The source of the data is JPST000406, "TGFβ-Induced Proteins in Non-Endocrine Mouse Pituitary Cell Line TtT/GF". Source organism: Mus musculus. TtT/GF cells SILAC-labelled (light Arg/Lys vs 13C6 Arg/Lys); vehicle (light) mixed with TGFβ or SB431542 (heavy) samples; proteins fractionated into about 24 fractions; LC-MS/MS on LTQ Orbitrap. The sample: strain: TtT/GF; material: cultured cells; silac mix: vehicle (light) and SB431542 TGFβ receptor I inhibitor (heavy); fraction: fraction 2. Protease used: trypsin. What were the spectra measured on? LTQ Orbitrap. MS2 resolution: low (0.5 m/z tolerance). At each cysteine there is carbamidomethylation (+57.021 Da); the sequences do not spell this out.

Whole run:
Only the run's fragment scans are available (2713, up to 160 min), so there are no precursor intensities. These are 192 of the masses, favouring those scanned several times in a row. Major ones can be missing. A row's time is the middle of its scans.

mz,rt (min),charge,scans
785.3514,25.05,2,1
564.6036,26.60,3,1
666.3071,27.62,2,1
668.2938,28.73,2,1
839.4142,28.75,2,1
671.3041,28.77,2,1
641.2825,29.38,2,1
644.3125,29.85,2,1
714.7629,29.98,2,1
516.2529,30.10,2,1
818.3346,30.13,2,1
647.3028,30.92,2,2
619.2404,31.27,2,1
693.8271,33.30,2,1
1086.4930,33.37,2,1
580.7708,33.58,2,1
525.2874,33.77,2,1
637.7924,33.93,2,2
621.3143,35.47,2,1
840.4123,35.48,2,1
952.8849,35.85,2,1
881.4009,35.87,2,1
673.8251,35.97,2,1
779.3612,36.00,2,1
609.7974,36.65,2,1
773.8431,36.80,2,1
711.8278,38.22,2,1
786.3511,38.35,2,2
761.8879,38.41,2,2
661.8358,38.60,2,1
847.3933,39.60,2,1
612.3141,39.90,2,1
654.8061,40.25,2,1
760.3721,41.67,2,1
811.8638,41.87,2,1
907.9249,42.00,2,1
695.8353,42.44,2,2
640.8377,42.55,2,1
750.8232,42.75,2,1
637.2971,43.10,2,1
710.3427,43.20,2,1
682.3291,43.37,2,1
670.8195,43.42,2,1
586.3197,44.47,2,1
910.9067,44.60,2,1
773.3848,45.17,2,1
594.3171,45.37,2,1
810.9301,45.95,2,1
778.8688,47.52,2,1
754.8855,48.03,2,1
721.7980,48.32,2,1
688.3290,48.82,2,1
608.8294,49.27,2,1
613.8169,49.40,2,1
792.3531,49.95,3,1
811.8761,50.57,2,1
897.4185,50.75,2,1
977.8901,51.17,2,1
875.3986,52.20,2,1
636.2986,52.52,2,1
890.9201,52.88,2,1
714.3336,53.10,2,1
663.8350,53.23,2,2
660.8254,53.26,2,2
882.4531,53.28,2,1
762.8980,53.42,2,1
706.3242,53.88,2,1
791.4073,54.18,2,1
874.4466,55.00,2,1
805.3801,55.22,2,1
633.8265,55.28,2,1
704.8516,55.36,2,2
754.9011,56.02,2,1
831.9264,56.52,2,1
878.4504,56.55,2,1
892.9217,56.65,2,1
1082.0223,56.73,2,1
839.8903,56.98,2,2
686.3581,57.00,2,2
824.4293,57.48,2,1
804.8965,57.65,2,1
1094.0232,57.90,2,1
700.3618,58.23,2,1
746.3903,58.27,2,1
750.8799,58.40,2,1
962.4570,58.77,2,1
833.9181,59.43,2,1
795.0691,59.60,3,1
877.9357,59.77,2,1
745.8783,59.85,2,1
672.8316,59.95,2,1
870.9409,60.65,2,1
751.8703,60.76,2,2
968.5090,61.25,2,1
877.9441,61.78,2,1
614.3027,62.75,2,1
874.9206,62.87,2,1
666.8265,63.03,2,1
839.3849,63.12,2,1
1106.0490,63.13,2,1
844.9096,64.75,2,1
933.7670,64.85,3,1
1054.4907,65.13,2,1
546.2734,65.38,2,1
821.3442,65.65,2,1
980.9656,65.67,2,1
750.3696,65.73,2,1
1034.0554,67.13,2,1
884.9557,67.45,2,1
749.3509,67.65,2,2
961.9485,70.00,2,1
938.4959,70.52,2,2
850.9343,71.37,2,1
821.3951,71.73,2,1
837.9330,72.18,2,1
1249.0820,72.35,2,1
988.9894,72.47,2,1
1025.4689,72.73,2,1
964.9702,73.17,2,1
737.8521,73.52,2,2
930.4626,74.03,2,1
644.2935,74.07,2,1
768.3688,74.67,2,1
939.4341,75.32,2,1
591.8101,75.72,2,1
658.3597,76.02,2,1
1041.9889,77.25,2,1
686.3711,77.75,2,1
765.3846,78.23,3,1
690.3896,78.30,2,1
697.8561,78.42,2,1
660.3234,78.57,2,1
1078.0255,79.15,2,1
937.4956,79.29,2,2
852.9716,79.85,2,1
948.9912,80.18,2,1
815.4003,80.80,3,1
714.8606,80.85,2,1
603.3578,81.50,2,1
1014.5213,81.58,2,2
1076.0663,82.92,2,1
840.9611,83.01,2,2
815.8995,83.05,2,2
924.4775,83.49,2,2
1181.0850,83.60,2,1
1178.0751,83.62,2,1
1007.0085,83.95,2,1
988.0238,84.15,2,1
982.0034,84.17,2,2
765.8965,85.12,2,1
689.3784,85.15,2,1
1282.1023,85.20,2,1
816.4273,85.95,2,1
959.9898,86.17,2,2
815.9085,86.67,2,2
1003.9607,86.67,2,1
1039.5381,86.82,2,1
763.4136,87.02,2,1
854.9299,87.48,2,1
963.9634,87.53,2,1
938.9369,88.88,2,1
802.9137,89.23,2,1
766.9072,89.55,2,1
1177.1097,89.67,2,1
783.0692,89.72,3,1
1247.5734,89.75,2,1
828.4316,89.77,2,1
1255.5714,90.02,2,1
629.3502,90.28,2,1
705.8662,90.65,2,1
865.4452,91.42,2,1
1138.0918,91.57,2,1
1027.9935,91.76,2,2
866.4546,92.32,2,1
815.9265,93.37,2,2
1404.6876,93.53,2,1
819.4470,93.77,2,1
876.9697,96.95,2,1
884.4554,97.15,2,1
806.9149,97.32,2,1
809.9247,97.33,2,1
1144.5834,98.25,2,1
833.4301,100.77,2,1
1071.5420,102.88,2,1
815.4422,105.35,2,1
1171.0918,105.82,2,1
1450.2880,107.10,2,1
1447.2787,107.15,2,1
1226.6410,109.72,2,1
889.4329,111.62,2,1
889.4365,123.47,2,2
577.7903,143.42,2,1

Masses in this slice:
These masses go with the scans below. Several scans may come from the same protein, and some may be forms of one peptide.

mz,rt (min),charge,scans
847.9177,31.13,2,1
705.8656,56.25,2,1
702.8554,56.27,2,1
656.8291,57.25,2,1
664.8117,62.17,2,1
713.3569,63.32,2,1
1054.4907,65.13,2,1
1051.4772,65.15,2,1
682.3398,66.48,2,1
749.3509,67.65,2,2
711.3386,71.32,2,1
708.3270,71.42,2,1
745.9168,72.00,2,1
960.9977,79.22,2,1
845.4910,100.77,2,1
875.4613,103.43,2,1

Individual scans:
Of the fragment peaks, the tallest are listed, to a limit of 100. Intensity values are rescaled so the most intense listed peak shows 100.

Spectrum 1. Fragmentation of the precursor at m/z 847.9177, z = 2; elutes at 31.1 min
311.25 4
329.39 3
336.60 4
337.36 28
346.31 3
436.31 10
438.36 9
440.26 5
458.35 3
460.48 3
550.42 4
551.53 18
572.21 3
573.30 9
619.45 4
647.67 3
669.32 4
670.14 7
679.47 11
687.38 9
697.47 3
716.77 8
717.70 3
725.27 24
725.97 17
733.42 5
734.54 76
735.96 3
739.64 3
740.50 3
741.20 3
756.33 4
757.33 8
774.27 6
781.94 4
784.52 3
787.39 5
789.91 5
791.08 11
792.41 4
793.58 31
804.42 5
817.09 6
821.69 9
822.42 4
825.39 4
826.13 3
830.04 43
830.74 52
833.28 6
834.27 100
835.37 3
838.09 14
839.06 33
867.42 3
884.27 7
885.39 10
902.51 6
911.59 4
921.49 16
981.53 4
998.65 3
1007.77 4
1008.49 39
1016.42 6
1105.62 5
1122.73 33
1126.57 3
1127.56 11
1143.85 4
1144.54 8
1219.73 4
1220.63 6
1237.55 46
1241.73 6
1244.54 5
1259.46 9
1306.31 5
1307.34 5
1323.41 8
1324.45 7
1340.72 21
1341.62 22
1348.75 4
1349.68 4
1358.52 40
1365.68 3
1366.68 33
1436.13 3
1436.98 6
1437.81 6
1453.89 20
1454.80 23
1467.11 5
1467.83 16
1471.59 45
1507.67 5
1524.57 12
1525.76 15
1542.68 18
Ion assignments:
mz,ion
311.25,b3-H2O
337.36,y3
436.31,y4
440.26,b4-H2O
458.35,b4
551.53,y5
573.30,b5
669.32,b6-H2O
670.14,b6-NH3
679.47,y6
687.38,b6
734.54,y13++
756.33,b7-H2O
757.33,b7-NH3
774.27,b7
791.08,y14++
793.58,y7
839.06,prec-H2O++
884.27,b8-H2O
885.39,b8-NH3
902.51,b8
921.49,y8
1008.49,y9
1016.42,b9
1105.62,y10-NH3
1122.73,y10
1126.57,b10-H2O
1127.56,b10-NH3
1144.54,b10
1219.73,y11-H2O
1220.63,y11-NH3
1237.55,y11
1259.46,b11
1340.72,b12-H2O
1341.62,b12-NH3
1348.75,y12-H2O
1349.68,y12-NH3
1358.52,b12
1366.68,y12
1454.80,b13-NH3
1467.83,y13
1471.59,b13
1524.57,b14-H2O
1525.76,b14-NH3
1542.68,b14
Call: NLTEDNSQNQDVIAK[+6.0201] (near certain, 99%)
Source protein: Ataxin-10 (Atxn10, P28658)

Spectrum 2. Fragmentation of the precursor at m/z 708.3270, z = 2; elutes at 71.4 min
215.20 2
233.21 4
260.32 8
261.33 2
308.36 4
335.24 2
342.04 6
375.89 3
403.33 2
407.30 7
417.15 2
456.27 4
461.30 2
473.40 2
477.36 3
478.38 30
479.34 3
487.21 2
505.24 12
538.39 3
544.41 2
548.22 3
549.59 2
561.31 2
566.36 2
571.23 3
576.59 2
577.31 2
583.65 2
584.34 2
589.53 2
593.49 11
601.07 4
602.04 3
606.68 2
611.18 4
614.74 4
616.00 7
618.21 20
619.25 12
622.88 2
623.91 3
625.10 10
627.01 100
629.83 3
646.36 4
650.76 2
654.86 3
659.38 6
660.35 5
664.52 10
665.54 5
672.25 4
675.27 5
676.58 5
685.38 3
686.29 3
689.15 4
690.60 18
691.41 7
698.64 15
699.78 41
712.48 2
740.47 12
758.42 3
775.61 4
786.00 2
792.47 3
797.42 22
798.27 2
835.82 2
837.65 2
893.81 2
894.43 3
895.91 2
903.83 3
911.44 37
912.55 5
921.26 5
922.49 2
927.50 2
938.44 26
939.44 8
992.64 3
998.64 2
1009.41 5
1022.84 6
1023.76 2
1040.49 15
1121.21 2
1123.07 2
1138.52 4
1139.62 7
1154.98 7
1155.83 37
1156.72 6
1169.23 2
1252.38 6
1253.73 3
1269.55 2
Ion assignments:
mz,ion
233.21,a2
260.32,y2
407.30,y3
461.30,y4-NH3
478.38,y4
479.34,y4 isotope
487.21,b4-H2O
505.24,b4
593.49,y5
619.25,b5
627.01,y11++
659.38,b6-NH3
699.78,prec-H2O++
740.47,y6
797.42,y7
798.27,y7 isotope
911.44,y8
912.55,y8 isotope
938.44,b8
939.44,b8 isotope
1009.41,b9
1040.49,y9
1155.83,y10
1156.72,y10 isotope
1269.55,b11
Call: YPDENGFDAFLK (near certain, 99%)
Source protein: Nardilysin (Nrdc, Q8BHG1)

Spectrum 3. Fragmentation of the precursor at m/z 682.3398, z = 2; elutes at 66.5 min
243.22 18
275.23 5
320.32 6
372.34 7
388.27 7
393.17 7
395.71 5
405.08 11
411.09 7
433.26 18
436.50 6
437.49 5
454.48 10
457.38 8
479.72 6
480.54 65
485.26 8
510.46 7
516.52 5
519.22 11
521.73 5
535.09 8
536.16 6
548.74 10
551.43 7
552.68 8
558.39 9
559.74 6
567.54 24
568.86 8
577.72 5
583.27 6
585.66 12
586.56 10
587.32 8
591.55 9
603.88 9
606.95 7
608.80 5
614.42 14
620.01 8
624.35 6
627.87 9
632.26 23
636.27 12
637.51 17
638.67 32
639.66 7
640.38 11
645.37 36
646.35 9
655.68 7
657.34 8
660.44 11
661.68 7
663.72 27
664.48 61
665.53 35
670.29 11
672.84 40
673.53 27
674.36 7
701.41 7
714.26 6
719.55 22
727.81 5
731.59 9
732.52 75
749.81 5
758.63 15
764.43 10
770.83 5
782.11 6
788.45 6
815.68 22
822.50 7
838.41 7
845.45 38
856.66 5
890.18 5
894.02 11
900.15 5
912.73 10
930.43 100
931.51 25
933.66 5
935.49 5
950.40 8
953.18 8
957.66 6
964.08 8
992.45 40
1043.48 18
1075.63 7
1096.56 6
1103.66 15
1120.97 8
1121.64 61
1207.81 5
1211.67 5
Ion assignments:
mz,ion
243.22,b2
372.34,b3
393.17,y3-H2O
519.22,b4
558.39,y4
614.42,b5-H2O
632.26,b5
645.37,y5
646.35,y5 isotope
672.84,prec-H2O++
701.41,b6-H2O
719.55,b6
732.52,y6
788.45,b7-H2O
845.45,y7
935.49,b8-H2O
992.45,y8
1103.66,y9-H2O
1121.64,y9
1211.67,b10
Call: IEEFLSSFEEK[+6.0201] (near certain, 99%)
Source protein: Nardilysin (Nrdc, Q8BHG1)

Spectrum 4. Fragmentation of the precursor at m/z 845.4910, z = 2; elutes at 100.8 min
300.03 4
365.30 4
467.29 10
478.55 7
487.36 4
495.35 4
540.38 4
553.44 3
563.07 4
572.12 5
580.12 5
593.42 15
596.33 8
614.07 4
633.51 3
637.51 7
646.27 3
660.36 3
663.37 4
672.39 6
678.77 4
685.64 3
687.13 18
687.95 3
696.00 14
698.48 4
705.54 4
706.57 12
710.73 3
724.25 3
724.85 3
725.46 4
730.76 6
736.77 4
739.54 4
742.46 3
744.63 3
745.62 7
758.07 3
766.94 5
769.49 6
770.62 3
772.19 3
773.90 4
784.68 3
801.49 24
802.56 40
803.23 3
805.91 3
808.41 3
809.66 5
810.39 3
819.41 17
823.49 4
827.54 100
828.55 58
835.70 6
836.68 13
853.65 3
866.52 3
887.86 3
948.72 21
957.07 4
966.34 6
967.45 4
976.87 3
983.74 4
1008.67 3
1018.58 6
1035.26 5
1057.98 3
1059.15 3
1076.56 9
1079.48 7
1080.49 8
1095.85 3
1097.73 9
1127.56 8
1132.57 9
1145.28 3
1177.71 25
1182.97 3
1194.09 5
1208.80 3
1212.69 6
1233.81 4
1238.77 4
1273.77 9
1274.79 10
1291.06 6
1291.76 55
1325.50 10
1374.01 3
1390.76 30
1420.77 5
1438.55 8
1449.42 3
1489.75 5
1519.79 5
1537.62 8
Ion assignments:
mz,ion
300.03,b3
365.30,y3
495.35,b5-H2O
593.42,y5
596.33,b6-H2O
687.13,y12-H2O++
696.00,y12++
706.57,y6
724.25,b7-H2O
725.46,b7-NH3
742.46,b7
801.49,y7-H2O
802.56,y7-NH3
819.41,y7
836.68,prec-H2O++
948.72,y8
1076.56,y9
1079.48,b10-H2O
1080.49,b10-NH3
1097.73,b10
1177.71,y10
1212.69,b11
1273.77,y11-H2O
1274.79,y11-NH3
1291.76,y11
1325.50,b12
1390.76,y12
1420.77,b13-H2O
1438.55,b13
1489.75,y13
1519.79,b14-H2O
1537.62,b14
Call: EAVVNTQELLDLLVK[+6.0201] (near certain, 99%)
Source protein: Pre-mRNA-processing-splicing factor 8 (Prpf8, Q99PV0)

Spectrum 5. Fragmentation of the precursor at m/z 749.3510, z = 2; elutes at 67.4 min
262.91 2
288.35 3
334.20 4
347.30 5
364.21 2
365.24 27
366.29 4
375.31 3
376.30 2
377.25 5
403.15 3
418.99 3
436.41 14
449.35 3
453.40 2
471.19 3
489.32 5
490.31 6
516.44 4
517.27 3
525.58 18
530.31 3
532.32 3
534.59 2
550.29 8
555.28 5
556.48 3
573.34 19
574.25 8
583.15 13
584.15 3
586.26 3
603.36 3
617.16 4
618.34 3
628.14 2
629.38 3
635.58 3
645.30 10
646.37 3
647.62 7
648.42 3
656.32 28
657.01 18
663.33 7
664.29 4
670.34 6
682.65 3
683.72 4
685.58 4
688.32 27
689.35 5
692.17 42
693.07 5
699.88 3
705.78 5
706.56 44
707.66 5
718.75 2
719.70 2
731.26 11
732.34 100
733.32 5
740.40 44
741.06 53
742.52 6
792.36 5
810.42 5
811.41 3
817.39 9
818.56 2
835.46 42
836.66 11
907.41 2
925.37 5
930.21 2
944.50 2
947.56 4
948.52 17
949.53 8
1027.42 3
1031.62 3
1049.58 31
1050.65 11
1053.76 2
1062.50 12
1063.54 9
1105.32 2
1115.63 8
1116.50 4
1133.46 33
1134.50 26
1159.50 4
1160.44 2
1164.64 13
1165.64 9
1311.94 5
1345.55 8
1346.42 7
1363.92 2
Ion assignments:
mz,ion
334.20,b3
347.30,y3-H2O
365.24,y3
366.29,y3 isotope
436.41,y4
525.58,y9++
532.32,b5-H2O
550.29,b5
555.28,y5-H2O
573.34,y5
574.25,y5 isotope
583.15,y10++
645.30,b6-H2O
646.37,b6-H2O isotope
656.32,y11++
663.33,b6
664.29,b6 isotope
670.34,y6-H2O
688.32,y6
689.35,y6 isotope
692.17,y12++
740.40,prec-H2O++
792.36,b7-H2O
810.42,b7
811.41,b7 isotope
817.39,y7-H2O
818.56,y7-H2O isotope
835.46,y7
907.41,b8-H2O
925.37,b8
948.52,y8
949.53,y8 isotope
1031.62,y9-H2O
1049.58,y9
1050.65,y9 isotope
1062.50,b9
1063.54,b9 isotope
1133.46,b10
1134.50,b10 isotope
1164.64,y10
1165.64,y10 isotope
1345.55,b12
1346.42,b12 isotope
Call: DAFDTLFDHAPDK[+6.0201] (near certain, 99%)
Source protein: Alpha-parvin (Parva, Q9EPC1) (or a close relative)

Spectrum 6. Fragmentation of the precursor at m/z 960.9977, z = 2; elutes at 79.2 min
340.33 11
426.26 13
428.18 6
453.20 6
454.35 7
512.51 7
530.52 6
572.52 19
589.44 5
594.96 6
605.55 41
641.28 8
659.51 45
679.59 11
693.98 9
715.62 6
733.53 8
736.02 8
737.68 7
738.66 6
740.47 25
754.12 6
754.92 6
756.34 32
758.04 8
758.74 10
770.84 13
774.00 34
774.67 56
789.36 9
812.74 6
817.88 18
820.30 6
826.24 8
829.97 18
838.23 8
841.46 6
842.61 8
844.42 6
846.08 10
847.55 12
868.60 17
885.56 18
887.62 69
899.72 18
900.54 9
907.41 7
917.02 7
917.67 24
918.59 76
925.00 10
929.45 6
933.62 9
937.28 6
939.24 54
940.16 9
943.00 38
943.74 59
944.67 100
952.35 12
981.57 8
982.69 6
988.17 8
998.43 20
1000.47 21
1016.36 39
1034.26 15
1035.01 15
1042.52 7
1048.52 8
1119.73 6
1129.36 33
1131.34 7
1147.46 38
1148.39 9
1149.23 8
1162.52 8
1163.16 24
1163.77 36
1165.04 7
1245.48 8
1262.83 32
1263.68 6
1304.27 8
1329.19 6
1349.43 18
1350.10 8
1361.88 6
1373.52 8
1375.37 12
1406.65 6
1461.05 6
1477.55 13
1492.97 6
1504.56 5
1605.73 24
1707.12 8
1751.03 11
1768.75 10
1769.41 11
Ion assignments:
mz,ion
426.26,y3-H2O
512.51,b5-H2O
530.52,b5
572.52,y5
659.51,y6 or b6
740.47,b7-H2O
754.12,y13++
758.74,b7
774.67,y7
887.62,y8
952.35,prec-H2O++
1000.47,y9
1119.73,a10
1163.77,y10
1262.83,y11
1263.68,y11 isotope
1605.73,b15
1707.12,y15
1751.03,b16-H2O
Call: TLSLDEVYLIDSGAQYK[+6.0201] (near certain, 99%)
Source protein: Xaa-Pro aminopeptidase 1 (Xpnpep1, Q6P1B1)

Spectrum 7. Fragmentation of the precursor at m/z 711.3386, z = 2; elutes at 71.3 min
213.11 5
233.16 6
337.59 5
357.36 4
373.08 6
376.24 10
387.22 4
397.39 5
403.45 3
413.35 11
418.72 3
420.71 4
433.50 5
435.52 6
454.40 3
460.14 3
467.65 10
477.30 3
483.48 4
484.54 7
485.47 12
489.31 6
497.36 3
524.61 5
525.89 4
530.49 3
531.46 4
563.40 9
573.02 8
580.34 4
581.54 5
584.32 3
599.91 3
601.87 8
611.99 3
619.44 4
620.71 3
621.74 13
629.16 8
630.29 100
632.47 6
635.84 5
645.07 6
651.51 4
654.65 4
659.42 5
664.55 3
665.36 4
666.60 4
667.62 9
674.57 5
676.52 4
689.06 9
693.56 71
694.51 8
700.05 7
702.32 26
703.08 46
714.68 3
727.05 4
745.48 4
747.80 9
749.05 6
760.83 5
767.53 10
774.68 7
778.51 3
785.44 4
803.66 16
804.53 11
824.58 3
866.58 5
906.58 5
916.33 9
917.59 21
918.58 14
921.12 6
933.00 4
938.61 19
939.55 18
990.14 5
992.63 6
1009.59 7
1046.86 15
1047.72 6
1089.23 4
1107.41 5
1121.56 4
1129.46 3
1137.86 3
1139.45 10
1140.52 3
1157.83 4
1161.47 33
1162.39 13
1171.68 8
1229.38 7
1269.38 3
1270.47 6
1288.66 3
Compared with scan 2, the neutral mass is about 6.02 Da heavier. Shared peaks include that scan's b5, b8 and b9. Shifted by that mass: scan 2's y3 to 413.35, y4 to 484.54, y7 to 803.66, y8 to 917.59, y9 to 1046.86.
Ion assignments:
mz,ion
233.16,a2
376.24,b3
413.35,y3
477.30,a4
484.54,y4
619.44,b5
630.29,y11++
659.42,b6-NH3
702.32,prec-H2O++
785.44,y7-H2O
803.66,y7
917.59,y8
918.58,y8 isotope
938.61,b8
1009.59,b9
1046.86,y9
1047.72,y9 isotope
1139.45,b10-NH3
1140.52,b10-NH3 isotope
1161.47,y10
1162.39,y10 isotope
Call: YPDENGFDAFLK[+6.0201] (near certain, 99%)
Source protein: Nardilysin (Nrdc, Q8BHG1)

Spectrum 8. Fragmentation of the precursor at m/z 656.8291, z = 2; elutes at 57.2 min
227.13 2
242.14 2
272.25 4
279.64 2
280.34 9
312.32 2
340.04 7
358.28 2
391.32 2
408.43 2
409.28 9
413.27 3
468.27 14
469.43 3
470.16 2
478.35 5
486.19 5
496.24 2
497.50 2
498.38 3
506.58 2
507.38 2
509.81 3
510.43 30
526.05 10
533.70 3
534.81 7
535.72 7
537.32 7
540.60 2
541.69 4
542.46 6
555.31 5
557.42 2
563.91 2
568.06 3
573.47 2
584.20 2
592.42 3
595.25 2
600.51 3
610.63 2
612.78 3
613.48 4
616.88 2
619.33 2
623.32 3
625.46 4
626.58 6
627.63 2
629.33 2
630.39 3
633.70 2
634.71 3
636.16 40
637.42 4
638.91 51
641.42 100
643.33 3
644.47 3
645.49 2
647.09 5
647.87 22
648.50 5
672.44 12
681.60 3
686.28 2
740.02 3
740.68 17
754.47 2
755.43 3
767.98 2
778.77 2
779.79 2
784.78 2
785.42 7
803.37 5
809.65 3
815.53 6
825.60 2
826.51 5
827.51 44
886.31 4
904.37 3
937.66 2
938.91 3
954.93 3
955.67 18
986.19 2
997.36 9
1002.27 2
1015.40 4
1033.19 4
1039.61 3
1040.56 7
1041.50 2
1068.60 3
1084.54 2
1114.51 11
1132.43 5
Ion assignments:
mz,ion
280.34,y2
409.28,y3
468.27,b4-H2O
510.43,y4
526.05,y9-H2O++
555.31,b5-H2O
573.47,b5
641.42,y5
644.47,a6
647.87,prec-H2O++
672.44,b6
740.68,y6
785.42,b7-H2O
803.37,b7
827.51,y7
955.67,y8
1068.60,y9
1114.51,b10-H2O
Call: EDIQSVMTEVR[+6.0201] (near certain, 99%)
Source protein: Coatomer subunit beta (Copb1, Q9JIF7)

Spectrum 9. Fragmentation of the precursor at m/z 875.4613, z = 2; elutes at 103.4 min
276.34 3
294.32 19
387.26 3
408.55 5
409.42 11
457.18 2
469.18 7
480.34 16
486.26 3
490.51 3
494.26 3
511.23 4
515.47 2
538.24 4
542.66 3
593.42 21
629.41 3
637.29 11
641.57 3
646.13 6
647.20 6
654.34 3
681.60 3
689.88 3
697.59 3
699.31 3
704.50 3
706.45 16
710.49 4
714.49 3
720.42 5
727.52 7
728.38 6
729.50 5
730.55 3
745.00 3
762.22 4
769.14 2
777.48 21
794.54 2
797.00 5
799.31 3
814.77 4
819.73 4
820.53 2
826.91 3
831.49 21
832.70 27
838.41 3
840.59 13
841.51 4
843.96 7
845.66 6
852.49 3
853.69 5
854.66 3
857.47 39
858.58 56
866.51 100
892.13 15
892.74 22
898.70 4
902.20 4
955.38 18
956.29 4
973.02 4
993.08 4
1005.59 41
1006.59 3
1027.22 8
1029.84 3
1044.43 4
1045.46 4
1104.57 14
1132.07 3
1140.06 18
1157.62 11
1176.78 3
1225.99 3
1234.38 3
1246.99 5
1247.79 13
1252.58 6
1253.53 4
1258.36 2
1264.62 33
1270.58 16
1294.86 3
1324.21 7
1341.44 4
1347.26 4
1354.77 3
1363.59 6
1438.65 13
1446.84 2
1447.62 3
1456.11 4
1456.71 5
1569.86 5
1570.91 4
Ion assignments:
mz,ion
294.32,y2
387.26,b3
409.42,y3
469.18,b4-NH3
480.34,y4
486.26,b4
593.42,y5
646.13,b5
706.45,y6
777.48,y7
840.59,b7-H2O
858.58,b7
866.51,prec-H2O++
892.74,y8
955.38,b8-H2O
1005.59,y9
1006.59,y9 isotope
1044.43,b9
1104.57,y10
1157.62,b10
1247.79,y11-NH3
1252.58,b11-H2O
1264.62,y11
1270.58,b11
1438.65,b13-H2O
1456.71,b13
1569.86,b14
1570.91,b14 isotope
Call: QEEVCVIDALLADIR[+6.0201] (near certain, 99%)
Source protein: Inverted formin-2 (Inf2, Q0GNC1)

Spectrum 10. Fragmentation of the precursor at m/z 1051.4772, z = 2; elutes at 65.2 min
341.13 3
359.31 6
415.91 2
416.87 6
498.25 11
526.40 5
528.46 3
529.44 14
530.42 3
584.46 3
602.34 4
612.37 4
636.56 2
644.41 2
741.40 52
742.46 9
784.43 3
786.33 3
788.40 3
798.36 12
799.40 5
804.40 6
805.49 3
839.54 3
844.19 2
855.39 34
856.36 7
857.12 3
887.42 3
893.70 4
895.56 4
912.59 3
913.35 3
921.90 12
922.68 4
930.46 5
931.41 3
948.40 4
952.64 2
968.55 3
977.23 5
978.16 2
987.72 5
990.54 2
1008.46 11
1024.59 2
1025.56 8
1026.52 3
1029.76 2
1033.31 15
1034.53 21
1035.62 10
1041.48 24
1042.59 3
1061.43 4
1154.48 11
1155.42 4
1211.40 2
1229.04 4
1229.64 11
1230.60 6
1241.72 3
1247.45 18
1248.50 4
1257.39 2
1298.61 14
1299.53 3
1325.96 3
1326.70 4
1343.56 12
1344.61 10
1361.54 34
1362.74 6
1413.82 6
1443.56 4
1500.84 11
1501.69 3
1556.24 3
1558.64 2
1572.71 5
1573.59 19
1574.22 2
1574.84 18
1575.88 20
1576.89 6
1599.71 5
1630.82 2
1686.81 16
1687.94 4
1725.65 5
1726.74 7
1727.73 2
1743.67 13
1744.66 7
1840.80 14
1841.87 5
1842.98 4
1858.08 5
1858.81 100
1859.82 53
Ion assignments:
mz,ion
341.13,y3-H2O
359.31,y3
529.44,y5
530.42,y5 isotope
602.34,b6
644.41,y6
741.40,y7
742.46,y7 isotope
786.33,b8-H2O
804.40,b8
805.49,b8 isotope
855.39,y8
856.36,y8 isotope
921.90,y18++
930.46,b10-H2O
931.41,b10-H2O isotope
948.40,b10
1041.48,y9
1061.43,b11
1154.48,y10
1155.42,y10 isotope
1229.64,b12-H2O
1230.60,b12-H2O isotope
1241.72,y11
1247.45,b12
1248.50,b12 isotope
1298.61,y12
1299.53,y12 isotope
1343.56,b13-H2O
1361.54,b13
1500.84,y14
1501.69,y14 isotope
1573.59,b15
1630.82,b16
1686.81,y16
1687.94,y16 isotope
1725.65,b17-H2O
1726.74,b17-NH3
1727.73,b17-NH3 isotope
1743.67,b17
1744.66,b17 isotope
1840.80,b18-H2O
1858.81,b18
1859.82,b18 isotope
Call: CVGVGESDGSIWNPDGIDPK (near certain, 99%)
Source protein: Glutamate dehydrogenase 1, mitochondrial (Glud1, P26443)

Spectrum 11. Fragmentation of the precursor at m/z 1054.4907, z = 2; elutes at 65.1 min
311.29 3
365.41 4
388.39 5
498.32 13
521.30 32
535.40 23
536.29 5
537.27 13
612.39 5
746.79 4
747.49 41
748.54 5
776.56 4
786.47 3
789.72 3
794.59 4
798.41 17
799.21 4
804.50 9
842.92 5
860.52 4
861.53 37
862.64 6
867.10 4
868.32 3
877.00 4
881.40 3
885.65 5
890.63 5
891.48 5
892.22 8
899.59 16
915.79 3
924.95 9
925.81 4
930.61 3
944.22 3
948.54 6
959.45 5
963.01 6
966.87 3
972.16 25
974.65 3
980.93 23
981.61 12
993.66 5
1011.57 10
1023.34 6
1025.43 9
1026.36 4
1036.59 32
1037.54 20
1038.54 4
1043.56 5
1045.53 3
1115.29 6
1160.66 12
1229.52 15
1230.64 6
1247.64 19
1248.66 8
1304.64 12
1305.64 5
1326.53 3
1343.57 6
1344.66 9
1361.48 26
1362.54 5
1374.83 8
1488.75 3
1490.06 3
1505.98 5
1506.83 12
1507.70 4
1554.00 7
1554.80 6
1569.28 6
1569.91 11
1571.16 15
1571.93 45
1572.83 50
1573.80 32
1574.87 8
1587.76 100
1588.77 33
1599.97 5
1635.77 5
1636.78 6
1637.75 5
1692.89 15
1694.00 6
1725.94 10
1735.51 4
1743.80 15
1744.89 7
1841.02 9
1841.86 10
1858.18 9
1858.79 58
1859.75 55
Relative to scan 10, the neutral mass is about 6.03 Da heavier. Recurring here: scan 10's b8, b10, b17 and b18. Moved by the same mass: that scan's y3 to 365.41, y5 to 535.40, y7 to 747.49, y8 to 861.53, y10 to 1160.66.
Ion assignments:
mz,ion
365.41,y3
388.39,a4
535.40,y5
536.29,y5 isotope
747.49,y7
748.54,y7 isotope
786.47,b8-H2O
804.50,b8
861.53,y8
862.64,y8 isotope
924.95,y18++
948.54,b10
974.65,y19++
1043.56,b11-H2O
1045.53,prec-H2O++
1160.66,y10
1229.52,b12-H2O
1230.64,b12-H2O isotope
1247.64,b12 or y11
1304.64,y12
1305.64,y12 isotope
1343.57,b13-H2O
1344.66,b13-NH3
1488.75,y14-H2O
1506.83,y14
1507.70,y14 isotope
1635.77,y15
1636.78,y15 isotope
1692.89,y16
1694.00,y16 isotope
1725.94,b17-H2O
1743.80,b17
1744.89,b17 isotope
1858.79,b18
1859.75,b18 isotope
Call: CVGVGESDGSIWNPDGIDPK[+6.0201] (near certain, 99%)
Source protein: Glutamate dehydrogenase 1, mitochondrial (Glud1, P26443)

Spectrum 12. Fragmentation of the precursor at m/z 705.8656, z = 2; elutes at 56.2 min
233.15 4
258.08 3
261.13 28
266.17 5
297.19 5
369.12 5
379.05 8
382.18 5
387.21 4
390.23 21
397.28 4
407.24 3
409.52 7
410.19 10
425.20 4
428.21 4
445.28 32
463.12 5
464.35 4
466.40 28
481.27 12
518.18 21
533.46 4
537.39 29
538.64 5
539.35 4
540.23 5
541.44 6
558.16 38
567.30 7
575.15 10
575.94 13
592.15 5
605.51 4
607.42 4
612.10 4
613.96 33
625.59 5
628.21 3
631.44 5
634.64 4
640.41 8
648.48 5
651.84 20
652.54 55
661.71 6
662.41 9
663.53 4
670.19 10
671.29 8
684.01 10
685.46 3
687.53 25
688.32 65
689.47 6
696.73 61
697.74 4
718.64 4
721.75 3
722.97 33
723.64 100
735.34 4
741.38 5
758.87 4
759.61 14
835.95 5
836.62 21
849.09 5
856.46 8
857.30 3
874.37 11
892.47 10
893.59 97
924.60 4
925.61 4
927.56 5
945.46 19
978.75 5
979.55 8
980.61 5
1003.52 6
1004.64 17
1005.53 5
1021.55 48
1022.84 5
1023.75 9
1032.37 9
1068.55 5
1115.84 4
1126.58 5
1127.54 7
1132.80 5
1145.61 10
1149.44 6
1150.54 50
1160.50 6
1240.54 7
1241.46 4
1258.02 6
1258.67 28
Ion assignments:
mz,ion
233.15,a2
261.13,b2
266.17,y2
390.23,b3
466.40,y4
518.18,b4
537.39,y5
558.16,b5-NH3
575.15,b5
575.94,y11++
640.41,y12++
652.54,y6
688.32,b6
689.47,b6 isotope
696.73,prec-H2O++
723.64,y7
741.38,b7-H2O
836.62,y8
856.46,b8-H2O
874.37,b8
893.59,y9
945.46,b9
1004.64,y10-NH3
1005.53,y10-NH3 isotope
1021.55,y10
1032.37,b10
1127.54,b11-H2O
1145.61,b11
1150.54,y11
1258.67,b12
Call: MEEQGLADASLLK[+6.0201] (near certain, 99%)
Source protein: Ataxin-10 (Atxn10, P28658)

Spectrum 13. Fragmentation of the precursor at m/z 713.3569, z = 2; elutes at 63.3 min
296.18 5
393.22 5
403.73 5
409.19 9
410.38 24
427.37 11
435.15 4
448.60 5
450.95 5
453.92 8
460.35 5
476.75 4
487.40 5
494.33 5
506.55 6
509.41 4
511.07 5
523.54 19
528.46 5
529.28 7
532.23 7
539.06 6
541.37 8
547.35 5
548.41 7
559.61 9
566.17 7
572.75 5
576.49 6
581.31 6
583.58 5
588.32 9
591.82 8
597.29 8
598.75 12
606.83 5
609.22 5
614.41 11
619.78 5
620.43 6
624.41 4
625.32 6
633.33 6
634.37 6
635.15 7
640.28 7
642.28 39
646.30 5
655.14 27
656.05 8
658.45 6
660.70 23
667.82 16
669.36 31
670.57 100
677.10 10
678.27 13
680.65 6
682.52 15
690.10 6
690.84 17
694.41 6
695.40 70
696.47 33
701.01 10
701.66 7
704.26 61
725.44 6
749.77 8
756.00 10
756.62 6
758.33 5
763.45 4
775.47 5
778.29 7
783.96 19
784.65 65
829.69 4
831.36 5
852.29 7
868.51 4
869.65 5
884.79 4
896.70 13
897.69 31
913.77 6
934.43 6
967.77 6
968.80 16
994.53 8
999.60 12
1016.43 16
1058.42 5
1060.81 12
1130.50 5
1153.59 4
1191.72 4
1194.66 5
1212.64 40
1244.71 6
Ion assignments:
mz,ion
410.38,y3
523.54,y4
529.28,b5
624.41,b6-H2O
642.28,b6
670.57,y5
704.26,prec-H2O++
756.62,b7
784.65,y6
897.69,y7
968.80,y8
999.60,b9-NH3
1016.43,b9
1194.66,y10-H2O
1212.64,y10
Call: NVDEAINFINDR[+6.0201] (near certain, 99%)
Source protein: Aldehyde dehydrogenase family 3 member A2 (Aldh3a2, P47740)

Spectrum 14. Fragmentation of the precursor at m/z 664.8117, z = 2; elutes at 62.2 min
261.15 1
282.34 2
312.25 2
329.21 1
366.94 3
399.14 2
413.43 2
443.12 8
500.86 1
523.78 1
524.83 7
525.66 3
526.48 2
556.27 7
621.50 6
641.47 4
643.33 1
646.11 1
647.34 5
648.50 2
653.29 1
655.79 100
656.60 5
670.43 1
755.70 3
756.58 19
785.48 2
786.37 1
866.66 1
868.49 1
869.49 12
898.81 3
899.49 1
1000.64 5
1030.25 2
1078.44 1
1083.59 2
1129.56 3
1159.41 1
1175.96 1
Ion assignments:
mz,ion
282.34,y2
312.25,b3-NH3
413.43,y3
443.12,b4-NH3
641.47,y5
655.79,prec-H2O++
756.58,y6
785.48,b7-H2O
869.49,y7
1000.64,y8
1129.56,y9
Call: QAEMLDDLMEK[+6.0201] (near certain, 99%)
Source protein: Adenylate kinase 2, mitochondrial (Ak2, Q9WTP6)

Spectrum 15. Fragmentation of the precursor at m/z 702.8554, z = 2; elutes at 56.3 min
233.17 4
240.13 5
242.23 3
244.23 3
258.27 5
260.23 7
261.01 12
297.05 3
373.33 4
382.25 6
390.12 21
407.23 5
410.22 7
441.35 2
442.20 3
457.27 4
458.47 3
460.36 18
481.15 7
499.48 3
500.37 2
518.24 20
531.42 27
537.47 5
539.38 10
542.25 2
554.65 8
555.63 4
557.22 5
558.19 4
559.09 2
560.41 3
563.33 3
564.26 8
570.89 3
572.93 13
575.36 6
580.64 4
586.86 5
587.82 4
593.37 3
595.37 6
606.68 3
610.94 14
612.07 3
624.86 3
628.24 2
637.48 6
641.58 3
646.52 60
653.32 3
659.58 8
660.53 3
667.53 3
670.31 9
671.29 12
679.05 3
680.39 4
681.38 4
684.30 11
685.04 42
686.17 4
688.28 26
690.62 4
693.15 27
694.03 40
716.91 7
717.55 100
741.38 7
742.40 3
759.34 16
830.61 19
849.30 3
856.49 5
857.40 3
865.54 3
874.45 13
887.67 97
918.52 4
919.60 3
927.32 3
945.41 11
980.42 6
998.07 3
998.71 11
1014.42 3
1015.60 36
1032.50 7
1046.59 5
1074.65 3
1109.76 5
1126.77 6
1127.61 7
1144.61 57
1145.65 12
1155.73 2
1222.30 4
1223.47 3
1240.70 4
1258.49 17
Against scan 12, the neutral mass is about 6.02 Da lighter. The peaks in common include scan 12's b3, b4, b5, b6, b8, b9, b10 and b12. Shifted by that mass: that scan's y2 to 260.23, y4 to 460.36, y5 to 531.42, y6 to 646.52, y7 to 717.55.
Ion assignments:
mz,ion
233.17,a2
242.23,y2-H2O
260.23,y2
261.01,b2
373.33,y3
390.12,b3
460.36,y4
518.24,b4
531.42,y5
557.22,b5-H2O
572.93,y11++
575.36,b5
646.52,y6
670.31,b6-H2O
671.29,b6-NH3
688.28,b6
694.03,prec-H2O++
717.55,y7
741.38,b7-H2O
759.34,b7
830.61,y8
856.49,b8-H2O
874.45,b8
887.67,y9
945.41,b9
998.71,y10-NH3
1014.42,b10-H2O
1015.60,y10
1032.50,b10
1144.61,y11
1240.70,b12-H2O
1258.49,b12
Call: MEEQGLADASLLK (near certain, 99%)
Source protein: Ataxin-10 (Atxn10, P28658)

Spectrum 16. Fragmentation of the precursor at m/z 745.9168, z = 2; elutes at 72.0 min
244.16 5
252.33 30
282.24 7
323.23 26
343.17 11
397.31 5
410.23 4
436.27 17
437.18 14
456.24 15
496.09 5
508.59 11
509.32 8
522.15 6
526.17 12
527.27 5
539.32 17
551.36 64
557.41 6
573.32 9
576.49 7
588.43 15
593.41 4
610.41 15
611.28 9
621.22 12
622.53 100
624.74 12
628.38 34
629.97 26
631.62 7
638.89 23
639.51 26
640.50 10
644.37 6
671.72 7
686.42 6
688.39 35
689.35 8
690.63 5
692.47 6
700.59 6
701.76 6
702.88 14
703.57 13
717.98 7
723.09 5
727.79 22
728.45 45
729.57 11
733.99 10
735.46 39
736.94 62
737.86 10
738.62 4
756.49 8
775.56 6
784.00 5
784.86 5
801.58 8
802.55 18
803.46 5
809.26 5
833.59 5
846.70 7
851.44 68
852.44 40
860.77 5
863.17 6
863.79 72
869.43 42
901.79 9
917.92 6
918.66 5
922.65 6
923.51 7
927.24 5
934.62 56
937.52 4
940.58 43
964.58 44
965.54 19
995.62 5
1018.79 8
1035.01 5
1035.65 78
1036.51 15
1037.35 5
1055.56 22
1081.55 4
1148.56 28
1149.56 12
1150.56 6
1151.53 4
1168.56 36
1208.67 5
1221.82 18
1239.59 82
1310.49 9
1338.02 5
Ion assignments:
mz,ion
252.33,y2
323.23,y3
343.17,b3
436.27,y4
456.24,b4
539.32,b5-H2O
551.36,y5
557.41,b5
610.41,b6-H2O
622.53,y6
628.38,b6
638.89,y12++
735.46,y7
736.94,prec-H2O++
756.49,b7
869.43,b8
922.65,b9-H2O
923.51,b9-NH3
934.62,y9
940.58,b9
1035.65,y10
1036.51,y10 isotope
1055.56,b10
1148.56,y11
1149.56,y11 isotope
1168.56,b11
1239.59,b12
Call: VDQLTAQLADLAAR[+6.0201] (near certain, 99%)
Source protein: Vinculin (Vcl, Q64727)

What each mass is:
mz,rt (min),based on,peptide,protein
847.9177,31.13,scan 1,NLTEDNSQNQDVIAK[+6.0201],Atxn10
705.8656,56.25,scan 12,MEEQGLADASLLK[+6.0201],Atxn10
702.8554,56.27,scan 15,MEEQGLADASLLK,Atxn10
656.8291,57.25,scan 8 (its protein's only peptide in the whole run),EDIQSVMTEVR[+6.0201],Copb1 (rests on one peptide)
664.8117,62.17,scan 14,QAEMLDDLMEK[+6.0201],Ak2
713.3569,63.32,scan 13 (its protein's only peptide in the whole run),NVDEAINFINDR[+6.0201],Aldh3a2 (rests on one peptide)
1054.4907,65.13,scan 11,CVGVGESDGSIWNPDGIDPK[+6.0201],Glud1
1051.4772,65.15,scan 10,CVGVGESDGSIWNPDGIDPK,Glud1
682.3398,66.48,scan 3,IEEFLSSFEEK[+6.0201],Nrdc
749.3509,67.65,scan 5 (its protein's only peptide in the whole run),DAFDTLFDHAPDK[+6.0201],Parva (or a close relative) (rests on one peptide)
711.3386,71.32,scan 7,YPDENGFDAFLK[+6.0201],Nrdc
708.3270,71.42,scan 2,YPDENGFDAFLK,Nrdc
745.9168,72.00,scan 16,VDQLTAQLADLAAR[+6.0201],Vcl
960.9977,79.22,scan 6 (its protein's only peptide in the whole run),TLSLDEVYLIDSGAQYK[+6.0201],Xpnpep1 (rests on one peptide)
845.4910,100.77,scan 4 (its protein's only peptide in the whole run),EAVVNTQELLDLLVK[+6.0201],Prpf8 (rests on one peptide)
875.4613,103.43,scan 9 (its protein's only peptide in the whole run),QEEVCVIDALLADIR[+6.0201],Inf2 (rests on one peptide)

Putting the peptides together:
- Scans 1, 12 and 15: 2 peptides of Ataxin-10 (Atxn10, P28658). These scans cover residues 424-451 of its 475 residues.
- Scans 2, 3 and 7: 2 peptides of Nardilysin (Nrdc, Q8BHG1). These scans cover residues 257-268 and 1006-1016 of its 1161 residues.